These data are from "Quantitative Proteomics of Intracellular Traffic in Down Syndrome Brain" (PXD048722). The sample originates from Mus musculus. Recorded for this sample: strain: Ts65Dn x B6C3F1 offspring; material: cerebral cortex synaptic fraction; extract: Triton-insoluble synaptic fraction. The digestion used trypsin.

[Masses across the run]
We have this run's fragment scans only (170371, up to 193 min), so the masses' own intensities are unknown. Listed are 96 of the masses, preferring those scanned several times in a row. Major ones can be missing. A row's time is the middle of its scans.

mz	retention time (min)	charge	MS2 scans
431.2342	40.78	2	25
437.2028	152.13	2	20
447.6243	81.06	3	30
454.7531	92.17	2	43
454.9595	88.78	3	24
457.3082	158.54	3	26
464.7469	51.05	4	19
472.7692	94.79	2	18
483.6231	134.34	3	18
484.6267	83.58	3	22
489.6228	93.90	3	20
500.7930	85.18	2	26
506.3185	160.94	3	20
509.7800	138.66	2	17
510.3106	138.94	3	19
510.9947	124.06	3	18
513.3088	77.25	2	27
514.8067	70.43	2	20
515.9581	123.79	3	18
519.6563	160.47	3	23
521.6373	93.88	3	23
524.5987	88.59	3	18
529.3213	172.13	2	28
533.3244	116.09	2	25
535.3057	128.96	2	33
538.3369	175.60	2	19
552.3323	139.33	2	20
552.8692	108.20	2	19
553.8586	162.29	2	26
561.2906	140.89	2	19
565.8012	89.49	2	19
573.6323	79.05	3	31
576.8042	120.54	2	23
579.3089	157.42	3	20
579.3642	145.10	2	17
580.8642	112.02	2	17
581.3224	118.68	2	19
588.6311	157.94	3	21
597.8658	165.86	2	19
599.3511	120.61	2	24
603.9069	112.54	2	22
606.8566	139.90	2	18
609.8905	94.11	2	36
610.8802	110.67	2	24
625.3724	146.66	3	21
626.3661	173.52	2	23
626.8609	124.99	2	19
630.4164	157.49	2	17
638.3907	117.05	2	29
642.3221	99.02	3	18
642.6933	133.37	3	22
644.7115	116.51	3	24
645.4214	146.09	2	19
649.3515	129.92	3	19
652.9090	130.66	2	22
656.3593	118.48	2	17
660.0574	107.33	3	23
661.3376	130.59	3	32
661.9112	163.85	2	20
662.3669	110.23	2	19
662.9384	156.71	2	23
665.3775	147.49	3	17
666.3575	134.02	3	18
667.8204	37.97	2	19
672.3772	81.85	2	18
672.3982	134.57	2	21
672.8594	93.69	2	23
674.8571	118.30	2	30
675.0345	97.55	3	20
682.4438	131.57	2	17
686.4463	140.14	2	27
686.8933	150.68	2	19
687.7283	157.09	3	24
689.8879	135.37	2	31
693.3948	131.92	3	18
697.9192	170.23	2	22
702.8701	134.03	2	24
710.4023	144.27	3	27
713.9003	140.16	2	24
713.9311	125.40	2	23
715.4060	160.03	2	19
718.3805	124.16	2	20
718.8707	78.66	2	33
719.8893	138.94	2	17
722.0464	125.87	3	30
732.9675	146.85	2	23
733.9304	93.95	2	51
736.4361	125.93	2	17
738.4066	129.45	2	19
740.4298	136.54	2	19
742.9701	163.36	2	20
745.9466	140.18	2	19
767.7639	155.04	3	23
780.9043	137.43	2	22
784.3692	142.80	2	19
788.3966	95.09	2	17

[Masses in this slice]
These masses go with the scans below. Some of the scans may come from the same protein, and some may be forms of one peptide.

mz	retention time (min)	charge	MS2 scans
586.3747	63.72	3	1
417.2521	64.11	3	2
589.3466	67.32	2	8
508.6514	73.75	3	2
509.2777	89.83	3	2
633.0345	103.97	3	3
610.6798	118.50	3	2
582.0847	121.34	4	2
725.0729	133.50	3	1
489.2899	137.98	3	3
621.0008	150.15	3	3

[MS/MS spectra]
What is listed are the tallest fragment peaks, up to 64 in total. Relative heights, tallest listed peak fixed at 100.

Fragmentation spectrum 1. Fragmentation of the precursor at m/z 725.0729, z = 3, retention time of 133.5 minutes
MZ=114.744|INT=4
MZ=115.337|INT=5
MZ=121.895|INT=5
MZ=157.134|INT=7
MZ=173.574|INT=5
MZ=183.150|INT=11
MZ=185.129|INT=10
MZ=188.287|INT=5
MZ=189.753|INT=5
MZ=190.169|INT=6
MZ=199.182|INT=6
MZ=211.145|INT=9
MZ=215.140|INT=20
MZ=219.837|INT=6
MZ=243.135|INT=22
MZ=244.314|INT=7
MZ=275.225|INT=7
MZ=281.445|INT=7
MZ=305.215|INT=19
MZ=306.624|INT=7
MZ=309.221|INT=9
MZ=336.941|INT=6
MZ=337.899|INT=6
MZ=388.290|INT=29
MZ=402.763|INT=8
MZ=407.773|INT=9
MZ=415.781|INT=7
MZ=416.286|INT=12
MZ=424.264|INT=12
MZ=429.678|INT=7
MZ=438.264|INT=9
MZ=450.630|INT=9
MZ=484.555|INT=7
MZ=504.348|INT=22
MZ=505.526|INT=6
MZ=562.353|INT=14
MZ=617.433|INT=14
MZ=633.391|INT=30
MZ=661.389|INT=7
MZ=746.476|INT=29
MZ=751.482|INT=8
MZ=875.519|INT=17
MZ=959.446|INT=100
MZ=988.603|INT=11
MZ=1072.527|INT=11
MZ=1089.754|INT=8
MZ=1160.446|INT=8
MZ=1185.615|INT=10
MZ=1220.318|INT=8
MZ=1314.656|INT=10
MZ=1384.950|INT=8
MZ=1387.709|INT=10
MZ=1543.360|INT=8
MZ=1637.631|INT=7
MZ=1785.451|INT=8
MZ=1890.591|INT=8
Best match: IAK[TMTpro]EIEIIPLQRDDES (90%)
Assigned peaks: 157.134 is a2, 185.129 is b2, 305.215 is cleaved tag, 309.221 is b3(2+), 617.433 is b3, 633.391 is int. AK[TMTpro]E, 746.476 is b4, 959.446 is y8, 988.603 is b6, 1072.527 is y9, 1185.615 is y10, 1314.656 is y11

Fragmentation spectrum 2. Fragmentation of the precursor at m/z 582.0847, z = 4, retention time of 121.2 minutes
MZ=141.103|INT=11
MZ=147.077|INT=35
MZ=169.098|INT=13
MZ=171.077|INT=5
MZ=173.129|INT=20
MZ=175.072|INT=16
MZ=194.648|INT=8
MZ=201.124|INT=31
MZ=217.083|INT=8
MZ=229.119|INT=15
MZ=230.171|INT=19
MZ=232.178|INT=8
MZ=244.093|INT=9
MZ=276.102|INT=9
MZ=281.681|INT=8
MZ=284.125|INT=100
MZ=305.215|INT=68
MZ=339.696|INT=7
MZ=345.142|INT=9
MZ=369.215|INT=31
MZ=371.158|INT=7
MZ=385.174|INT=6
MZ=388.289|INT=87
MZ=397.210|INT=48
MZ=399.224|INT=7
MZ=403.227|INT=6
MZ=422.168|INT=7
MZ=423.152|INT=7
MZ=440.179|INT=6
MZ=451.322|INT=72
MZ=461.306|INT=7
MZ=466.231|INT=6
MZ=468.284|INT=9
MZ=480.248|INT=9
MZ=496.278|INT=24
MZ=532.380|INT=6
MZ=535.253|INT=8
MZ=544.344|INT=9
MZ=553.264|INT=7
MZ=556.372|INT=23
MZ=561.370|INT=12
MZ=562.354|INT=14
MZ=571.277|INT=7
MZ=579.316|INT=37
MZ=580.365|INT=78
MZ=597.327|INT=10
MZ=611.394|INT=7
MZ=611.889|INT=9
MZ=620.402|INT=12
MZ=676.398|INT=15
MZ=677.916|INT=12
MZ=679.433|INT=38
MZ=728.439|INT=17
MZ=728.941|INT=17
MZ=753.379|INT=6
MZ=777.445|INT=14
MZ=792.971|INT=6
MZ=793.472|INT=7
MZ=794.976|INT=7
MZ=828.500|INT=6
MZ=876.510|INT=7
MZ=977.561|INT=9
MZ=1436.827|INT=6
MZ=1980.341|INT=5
Best match: SSPADLVTVTDQK[TMTpro]VEK[TMTpro] (99%)
Assigned peaks: 147.077 is a2, 175.072 is b2, 281.681 is y2-H2O(2+), 284.125 is int. PAD, 305.215 is cleaved tag, 345.142 is int. TDQ, 371.158 is int. SPAD, 397.210 is int. PADL, 399.224 is int. ADLV, 440.179 is b5-H2O, 451.322 is y1, 496.278 is int. PADLV, 553.264 is b6-H2O, 556.372 is y4(2+), 562.354 is y2-H2O, 571.277 is b6, 580.365 is y2, 597.327 is int. PADLVT, 611.394 is y5-H2O(2+), 611.889 is y5-NH3(2+), 620.402 is y5(2+), 676.398 is int. DQK[TMTpro], 677.916 is y6(2+), 679.433 is y3, 728.439 is y7(2+), 728.941 is y7(2+) M+1, 753.379 is b8-H2O, 777.445 is int. TDQK[TMTpro], 828.500 is y9(2+)

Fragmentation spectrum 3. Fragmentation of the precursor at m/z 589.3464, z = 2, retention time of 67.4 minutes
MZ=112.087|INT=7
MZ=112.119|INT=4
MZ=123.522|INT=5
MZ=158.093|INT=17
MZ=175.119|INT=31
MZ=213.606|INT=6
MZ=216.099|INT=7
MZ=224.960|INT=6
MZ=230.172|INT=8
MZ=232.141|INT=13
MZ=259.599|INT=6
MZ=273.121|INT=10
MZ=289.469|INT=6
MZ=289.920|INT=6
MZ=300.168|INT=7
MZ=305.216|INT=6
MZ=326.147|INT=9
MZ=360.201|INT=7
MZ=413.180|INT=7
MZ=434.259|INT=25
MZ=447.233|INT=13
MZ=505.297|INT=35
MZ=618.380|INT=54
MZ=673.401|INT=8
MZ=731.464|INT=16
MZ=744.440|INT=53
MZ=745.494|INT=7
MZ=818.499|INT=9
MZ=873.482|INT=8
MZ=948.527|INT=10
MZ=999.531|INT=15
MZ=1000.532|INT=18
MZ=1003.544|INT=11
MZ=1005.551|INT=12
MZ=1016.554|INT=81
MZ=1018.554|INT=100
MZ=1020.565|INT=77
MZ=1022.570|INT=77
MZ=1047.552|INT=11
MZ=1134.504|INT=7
Best match: [TMTpro]-EALISQGR (99%)
Assigned peaks: 112.087 is immonium R-NH3, 158.093 is y1-NH3, 175.119 is y1, 232.141 is y2, 273.121 is int. SQG, 305.216 is cleaved tag, 360.201 is y3, 434.259 is b1, 447.233 is y4, 505.297 is b2, 618.380 is b3, 673.401 is y6, 731.464 is b4, 744.440 is y7, 818.499 is b5

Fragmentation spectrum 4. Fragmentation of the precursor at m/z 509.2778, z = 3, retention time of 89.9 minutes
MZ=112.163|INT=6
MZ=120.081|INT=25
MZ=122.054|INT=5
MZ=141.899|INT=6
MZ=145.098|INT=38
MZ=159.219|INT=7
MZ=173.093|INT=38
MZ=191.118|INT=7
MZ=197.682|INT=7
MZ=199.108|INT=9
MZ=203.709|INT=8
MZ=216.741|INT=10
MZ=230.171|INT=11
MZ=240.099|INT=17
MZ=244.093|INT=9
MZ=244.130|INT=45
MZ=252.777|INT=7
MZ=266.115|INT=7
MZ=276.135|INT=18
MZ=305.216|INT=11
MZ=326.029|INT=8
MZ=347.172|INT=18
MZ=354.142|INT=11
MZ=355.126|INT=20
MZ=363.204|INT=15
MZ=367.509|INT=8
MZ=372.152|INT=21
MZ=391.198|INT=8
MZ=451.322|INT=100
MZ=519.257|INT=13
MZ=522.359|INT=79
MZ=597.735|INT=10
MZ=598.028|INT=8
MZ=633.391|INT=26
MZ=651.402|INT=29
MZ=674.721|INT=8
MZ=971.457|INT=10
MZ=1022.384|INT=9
Best match: TAAFQQDLEAK[TMTpro] (99%)
Assigned peaks: 120.081 is immonium F, 145.098 is a2, 173.093 is b2, 244.093 is int. QD, 244.130 is b3, 276.135 is int. FQ, 305.216 is cleaved tag, 347.172 is int. AFQ, 363.204 is a4, 372.152 is int. QQD, 391.198 is b4, 451.322 is y1, 519.257 is b5, 522.359 is y2, 633.391 is y3-H2O, 651.402 is y3

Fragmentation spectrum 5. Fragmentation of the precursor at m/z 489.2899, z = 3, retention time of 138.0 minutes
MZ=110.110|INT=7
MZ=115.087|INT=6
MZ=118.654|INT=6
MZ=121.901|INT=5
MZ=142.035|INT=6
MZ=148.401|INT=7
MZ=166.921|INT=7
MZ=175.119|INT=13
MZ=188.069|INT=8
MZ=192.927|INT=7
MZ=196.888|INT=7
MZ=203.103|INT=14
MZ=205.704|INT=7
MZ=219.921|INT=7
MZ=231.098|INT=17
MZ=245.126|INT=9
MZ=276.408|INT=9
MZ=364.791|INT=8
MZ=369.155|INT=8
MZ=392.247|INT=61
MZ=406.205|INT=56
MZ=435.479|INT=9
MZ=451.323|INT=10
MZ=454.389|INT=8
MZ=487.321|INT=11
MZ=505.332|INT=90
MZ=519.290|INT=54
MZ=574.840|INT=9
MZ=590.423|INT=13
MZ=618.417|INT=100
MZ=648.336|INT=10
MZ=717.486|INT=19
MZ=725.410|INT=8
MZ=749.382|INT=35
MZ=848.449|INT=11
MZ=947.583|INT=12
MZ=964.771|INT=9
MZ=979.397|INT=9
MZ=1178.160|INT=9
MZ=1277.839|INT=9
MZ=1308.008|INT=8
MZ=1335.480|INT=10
Best match: [TMTpro]-SLLVTELGSSR (99%)
Assigned peaks: 175.119 is y1, 203.103 is int. TE-CO, 231.098 is int. TE, 245.126 is y2-NH3, 392.247 is b1, 406.205 is y4, 487.321 is b2-H2O, 505.332 is b2, 519.290 is y5, 590.423 is a3, 618.417 is b3, 648.336 is y6, 717.486 is b4, 749.382 is y7, 848.449 is y8, 947.583 is b6

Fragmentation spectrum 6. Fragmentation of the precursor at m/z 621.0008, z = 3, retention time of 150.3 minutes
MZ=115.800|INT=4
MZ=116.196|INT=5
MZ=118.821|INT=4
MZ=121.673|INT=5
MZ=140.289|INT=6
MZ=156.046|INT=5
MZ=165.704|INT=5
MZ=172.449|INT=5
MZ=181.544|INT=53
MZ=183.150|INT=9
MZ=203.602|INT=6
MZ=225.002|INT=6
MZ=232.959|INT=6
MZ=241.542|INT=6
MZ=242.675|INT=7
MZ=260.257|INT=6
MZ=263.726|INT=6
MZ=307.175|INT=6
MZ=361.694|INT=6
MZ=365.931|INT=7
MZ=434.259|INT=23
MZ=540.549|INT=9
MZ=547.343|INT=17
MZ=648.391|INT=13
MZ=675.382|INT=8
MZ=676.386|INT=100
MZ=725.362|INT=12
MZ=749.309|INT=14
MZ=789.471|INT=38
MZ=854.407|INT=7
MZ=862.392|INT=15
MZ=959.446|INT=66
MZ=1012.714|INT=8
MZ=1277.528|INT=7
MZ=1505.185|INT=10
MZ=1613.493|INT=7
Relative to scan 1, the neutral mass is about 312.22 Da lighter. The peaks in common include scan 1's y8. Shifted by that mass: that scan's b4 to 434.259 (b1 here), b6 to 676.386 (b3 here).
Best match: [TMTpro]-EIEIIPLQRDDES (99%)
Assigned peaks: 434.259 is b1, 547.343 is b2, 648.391 is a3, 676.386 is b3, 725.362 is int. PLQRDD, 749.309 is y6, 789.471 is b4, 862.392 is y7, 959.446 is y8

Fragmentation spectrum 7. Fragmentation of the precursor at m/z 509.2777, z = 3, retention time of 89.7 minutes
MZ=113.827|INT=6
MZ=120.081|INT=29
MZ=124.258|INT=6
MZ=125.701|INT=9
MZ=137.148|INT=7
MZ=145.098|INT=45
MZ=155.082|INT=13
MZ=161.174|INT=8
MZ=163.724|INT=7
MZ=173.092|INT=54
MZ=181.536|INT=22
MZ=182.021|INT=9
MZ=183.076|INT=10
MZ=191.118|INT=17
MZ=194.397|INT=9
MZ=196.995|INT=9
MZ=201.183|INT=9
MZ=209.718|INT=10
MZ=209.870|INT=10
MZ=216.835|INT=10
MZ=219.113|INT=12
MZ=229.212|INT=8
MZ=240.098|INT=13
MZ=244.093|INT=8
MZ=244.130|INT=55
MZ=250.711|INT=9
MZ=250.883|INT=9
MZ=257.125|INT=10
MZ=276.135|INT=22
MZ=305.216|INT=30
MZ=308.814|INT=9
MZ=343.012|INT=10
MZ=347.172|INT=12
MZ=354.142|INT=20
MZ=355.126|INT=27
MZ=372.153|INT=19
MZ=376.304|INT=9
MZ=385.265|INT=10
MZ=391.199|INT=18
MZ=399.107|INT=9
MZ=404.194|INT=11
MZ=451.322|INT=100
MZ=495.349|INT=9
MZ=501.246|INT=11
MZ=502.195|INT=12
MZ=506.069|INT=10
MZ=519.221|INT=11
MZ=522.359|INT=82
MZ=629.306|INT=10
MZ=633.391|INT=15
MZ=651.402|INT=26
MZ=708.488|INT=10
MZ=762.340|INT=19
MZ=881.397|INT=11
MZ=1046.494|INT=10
The same precursor as scan 4 and at about the same time. Shared peaks include that scan's b2, b3, b4, y1, y2 and y3.
Best match: TAAFQQDLEAK[TMTpro] (99%)
Assigned peaks: 120.081 is immonium F, 145.098 is a2, 155.082 is b2-H2O, 173.092 is b2, 191.118 is int. AF-CO, 219.113 is int. AF, 244.093 is int. QD, 244.130 is b3, 257.125 is int. QQ, 276.135 is int. FQ, 305.216 is cleaved tag, 347.172 is int. AFQ, 372.153 is int. QQD, 391.199 is b4, 404.194 is int. FQQ, 451.322 is y1, 501.246 is b5-H2O, 519.221 is int. FQQD, 522.359 is y2, 629.306 is b6-H2O, 633.391 is y3-H2O, 651.402 is y3, 762.340 is b7

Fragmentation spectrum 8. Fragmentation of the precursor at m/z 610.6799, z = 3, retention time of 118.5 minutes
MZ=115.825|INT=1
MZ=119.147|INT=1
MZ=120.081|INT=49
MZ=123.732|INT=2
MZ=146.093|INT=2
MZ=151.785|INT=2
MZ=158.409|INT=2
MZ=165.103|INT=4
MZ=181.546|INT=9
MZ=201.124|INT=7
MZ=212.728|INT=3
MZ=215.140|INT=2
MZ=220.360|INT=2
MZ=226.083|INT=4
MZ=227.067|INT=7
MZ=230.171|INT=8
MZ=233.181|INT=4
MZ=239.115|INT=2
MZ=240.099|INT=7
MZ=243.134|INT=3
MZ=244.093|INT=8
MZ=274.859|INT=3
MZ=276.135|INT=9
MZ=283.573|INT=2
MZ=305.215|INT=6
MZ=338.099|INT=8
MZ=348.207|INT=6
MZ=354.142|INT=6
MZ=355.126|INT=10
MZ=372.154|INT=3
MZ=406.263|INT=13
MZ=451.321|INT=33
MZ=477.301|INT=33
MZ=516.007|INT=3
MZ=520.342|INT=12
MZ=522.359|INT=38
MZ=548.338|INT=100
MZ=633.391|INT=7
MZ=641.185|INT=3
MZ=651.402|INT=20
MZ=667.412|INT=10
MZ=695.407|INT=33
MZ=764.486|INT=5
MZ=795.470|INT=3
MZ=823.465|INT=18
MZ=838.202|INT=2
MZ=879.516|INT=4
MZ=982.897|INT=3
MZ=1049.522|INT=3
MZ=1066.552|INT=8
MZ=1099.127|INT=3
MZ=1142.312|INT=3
Against scan 4, the neutral mass is about 304.21 Da heavier. The peaks in common include scan 4's y1, y2 and y3. Moved by the same mass: scan 4's b2 to 477.301, b3 to 548.338, b4 to 695.407, b5 to 823.465.
Best match: [TMTpro]-TAAFQQDLEAK[TMTpro] (99%)
Assigned peaks: 120.081 is immonium F, 215.140 is int. LE-CO, 243.134 is int. LE, 244.093 is int. QD, 276.135 is int. FQ, 305.215 is cleaved tag, 372.154 is int. QQD, 406.263 is b1, 451.321 is y1, 477.301 is b2, 520.342 is a3, 522.359 is y2, 548.338 is b3, 633.391 is y3-H2O, 651.402 is y3, 667.412 is a4, 695.407 is b4, 764.486 is y4, 795.470 is a5, 823.465 is b5, 879.516 is y5, 1049.522 is b7-NH3, 1066.552 is b7

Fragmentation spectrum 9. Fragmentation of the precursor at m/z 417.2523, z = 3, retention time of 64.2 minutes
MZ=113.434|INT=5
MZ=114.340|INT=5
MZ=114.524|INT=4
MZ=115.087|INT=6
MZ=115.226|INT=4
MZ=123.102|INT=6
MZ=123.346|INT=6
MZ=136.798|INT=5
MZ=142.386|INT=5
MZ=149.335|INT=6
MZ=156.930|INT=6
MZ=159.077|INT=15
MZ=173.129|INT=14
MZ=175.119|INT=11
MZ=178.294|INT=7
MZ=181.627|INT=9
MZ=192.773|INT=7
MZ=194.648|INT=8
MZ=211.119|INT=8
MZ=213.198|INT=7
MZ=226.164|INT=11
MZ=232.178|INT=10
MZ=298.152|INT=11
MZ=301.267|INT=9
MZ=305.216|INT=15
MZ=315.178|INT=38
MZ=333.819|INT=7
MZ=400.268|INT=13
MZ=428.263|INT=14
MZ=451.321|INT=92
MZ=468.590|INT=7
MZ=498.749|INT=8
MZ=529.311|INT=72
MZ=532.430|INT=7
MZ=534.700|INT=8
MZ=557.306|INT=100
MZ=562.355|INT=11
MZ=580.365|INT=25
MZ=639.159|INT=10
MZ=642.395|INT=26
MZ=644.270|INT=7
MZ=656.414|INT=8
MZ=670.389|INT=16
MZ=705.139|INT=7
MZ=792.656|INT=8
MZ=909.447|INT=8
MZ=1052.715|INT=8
Best match: SARLELEK[TMTpro] (99%)
Assigned peaks: 159.077 is b2, 226.164 is y1(2+), 298.152 is b3-NH3, 305.216 is cleaved tag, 315.178 is b3, 400.268 is a4, 428.263 is b4, 451.321 is y1, 529.311 is a5, 557.306 is b5, 562.355 is y2-H2O, 580.365 is y2, 642.395 is a6, 670.389 is b6

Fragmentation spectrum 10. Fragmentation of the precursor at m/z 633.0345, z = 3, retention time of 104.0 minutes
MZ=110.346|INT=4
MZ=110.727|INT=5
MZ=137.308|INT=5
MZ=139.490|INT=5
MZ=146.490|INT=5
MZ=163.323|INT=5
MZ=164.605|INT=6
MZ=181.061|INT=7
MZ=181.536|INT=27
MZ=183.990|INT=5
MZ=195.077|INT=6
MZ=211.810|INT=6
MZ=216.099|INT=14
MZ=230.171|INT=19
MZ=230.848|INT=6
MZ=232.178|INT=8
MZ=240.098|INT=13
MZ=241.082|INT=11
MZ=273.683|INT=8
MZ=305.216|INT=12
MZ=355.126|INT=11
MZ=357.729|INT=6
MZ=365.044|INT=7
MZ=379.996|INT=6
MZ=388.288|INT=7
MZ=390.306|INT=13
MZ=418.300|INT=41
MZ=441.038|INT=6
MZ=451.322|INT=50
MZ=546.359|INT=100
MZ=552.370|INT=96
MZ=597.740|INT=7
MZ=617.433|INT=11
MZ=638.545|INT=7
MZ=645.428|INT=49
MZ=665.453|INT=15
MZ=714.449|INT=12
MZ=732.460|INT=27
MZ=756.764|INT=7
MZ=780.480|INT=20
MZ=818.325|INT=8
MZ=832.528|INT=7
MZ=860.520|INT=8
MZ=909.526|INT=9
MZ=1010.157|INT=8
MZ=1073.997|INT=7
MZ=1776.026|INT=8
Best match: [TMTpro]-LQVSQQEDITK[TMTpro] (99%)
Assigned peaks: 216.099 is int. SQ, 305.216 is cleaved tag, 390.306 is a1, 418.300 is b1, 451.322 is y1, 546.359 is b2, 552.370 is y2, 617.433 is a3, 645.428 is b3, 665.453 is y3, 714.449 is b4-H2O, 732.460 is b4, 780.480 is y4, 832.528 is a5, 860.520 is b5, 909.526 is y5

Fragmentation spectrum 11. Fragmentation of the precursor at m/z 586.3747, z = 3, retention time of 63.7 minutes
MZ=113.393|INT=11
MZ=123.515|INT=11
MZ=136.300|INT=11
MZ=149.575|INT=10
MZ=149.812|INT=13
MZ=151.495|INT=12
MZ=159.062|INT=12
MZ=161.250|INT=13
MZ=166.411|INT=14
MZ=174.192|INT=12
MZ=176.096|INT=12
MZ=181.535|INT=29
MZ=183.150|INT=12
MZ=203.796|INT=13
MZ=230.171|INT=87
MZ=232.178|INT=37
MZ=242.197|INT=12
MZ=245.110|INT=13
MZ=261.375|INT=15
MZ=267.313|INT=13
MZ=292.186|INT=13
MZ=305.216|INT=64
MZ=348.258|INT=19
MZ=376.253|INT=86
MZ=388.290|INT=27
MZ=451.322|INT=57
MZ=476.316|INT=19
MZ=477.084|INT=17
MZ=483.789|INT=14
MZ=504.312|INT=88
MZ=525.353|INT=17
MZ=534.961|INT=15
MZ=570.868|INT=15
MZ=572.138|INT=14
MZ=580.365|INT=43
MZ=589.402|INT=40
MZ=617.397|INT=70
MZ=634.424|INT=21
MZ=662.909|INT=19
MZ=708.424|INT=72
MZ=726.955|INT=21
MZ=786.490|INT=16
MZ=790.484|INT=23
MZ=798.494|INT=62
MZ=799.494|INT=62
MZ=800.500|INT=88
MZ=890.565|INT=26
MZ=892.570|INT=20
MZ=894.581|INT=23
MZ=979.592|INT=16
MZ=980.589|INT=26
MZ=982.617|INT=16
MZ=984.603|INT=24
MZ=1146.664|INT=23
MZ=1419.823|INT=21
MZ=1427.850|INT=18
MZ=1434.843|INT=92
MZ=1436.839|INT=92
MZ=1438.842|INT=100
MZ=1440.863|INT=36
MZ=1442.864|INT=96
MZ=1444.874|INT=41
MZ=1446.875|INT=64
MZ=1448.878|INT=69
Best match: [TMTpro]-AQIK[TMTpro]QEK[TMTpro] (99%)
Assigned peaks: 305.216 is cleaved tag, 348.258 is a1, 376.253 is b1, 451.322 is y1, 476.316 is a2, 504.312 is b2, 525.353 is b4(2+), 570.868 is y4(2+), 580.365 is y2, 589.402 is a3, 617.397 is b3, 708.424 is y3

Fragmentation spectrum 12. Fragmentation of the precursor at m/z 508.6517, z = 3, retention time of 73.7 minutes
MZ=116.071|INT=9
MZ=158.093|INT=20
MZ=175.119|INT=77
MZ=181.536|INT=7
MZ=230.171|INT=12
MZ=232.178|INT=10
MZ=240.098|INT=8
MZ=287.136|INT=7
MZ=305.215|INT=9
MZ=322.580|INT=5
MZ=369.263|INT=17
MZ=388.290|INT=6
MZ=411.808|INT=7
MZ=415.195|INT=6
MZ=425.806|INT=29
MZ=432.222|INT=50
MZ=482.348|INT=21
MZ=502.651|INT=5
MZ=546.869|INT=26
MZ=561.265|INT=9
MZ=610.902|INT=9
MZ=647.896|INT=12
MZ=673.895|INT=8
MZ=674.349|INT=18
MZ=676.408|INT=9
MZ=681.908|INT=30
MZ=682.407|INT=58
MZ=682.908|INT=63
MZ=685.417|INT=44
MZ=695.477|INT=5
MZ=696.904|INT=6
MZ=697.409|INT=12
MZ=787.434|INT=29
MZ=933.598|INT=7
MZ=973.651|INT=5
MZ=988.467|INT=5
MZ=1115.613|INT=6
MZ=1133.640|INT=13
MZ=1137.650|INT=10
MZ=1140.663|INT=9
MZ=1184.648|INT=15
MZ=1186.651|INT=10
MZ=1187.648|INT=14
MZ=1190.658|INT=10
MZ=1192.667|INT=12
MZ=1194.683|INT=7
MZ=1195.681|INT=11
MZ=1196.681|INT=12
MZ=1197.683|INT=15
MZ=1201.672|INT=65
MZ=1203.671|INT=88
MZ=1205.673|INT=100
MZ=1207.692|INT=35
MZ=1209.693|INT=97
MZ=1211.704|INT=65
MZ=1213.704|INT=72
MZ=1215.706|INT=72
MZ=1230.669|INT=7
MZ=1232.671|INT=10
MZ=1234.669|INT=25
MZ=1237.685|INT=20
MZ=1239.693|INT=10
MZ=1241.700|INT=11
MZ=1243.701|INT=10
Best match: [TMTpro]-K[TMTpro]LLEQER (95%)
Assigned peaks: 158.093 is y1-NH3, 175.119 is y1, 287.136 is y2-NH3, 305.215 is cleaved tag, 369.263 is b1(2+), 415.195 is y3-NH3, 425.806 is b2(2+), 432.222 is y3, 482.348 is b3(2+), 502.651 is precursor-H2O(3+), 546.869 is b4(2+), 561.265 is y4, 610.902 is b5(2+), 674.349 is y5, 787.434 is y6

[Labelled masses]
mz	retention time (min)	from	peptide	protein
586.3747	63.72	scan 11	[TMTpro]-AQIK[TMTpro]QEK[TMTpro]	Ccdc127
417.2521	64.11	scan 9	SARLELEK[TMTpro]	Ccdc127
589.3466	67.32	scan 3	[TMTpro]-EALISQGR	Ccdc127
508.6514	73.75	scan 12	[TMTpro]-K[TMTpro]LLEQER	Ccdc127 (or a close relative)
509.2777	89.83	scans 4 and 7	TAAFQQDLEAK[TMTpro]	Ccdc127
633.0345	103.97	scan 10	[TMTpro]-LQVSQQEDITK[TMTpro]	Impa1
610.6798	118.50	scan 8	[TMTpro]-TAAFQQDLEAK[TMTpro]	Ccdc127
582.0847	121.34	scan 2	SSPADLVTVTDQK[TMTpro]VEK[TMTpro]	Impa1
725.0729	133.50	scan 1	IAK[TMTpro]EIEIIPLQRDDES	Impa1
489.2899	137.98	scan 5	[TMTpro]-SLLVTELGSSR	Impa1
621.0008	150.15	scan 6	[TMTpro]-EIEIIPLQRDDES	Impa1

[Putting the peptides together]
- Scans 1, 2, 5, 6 and 10: 5 peptides of Inositol monophosphatase 1 (Impa1, O55023). These scans cover residues 37-52, 146-167 and 262-277 of its 277 residues.
- Scans 3, 4, 7, 8, 9, 11 and 12: 5 peptides of Coiled-coil domain-containing protein 127 (Ccdc127, Q3TC33). These scans cover residues 63-73, 104-111, 118-131 and 181-188 of its 260 residues. 1 of the peptides could also come from a close relative.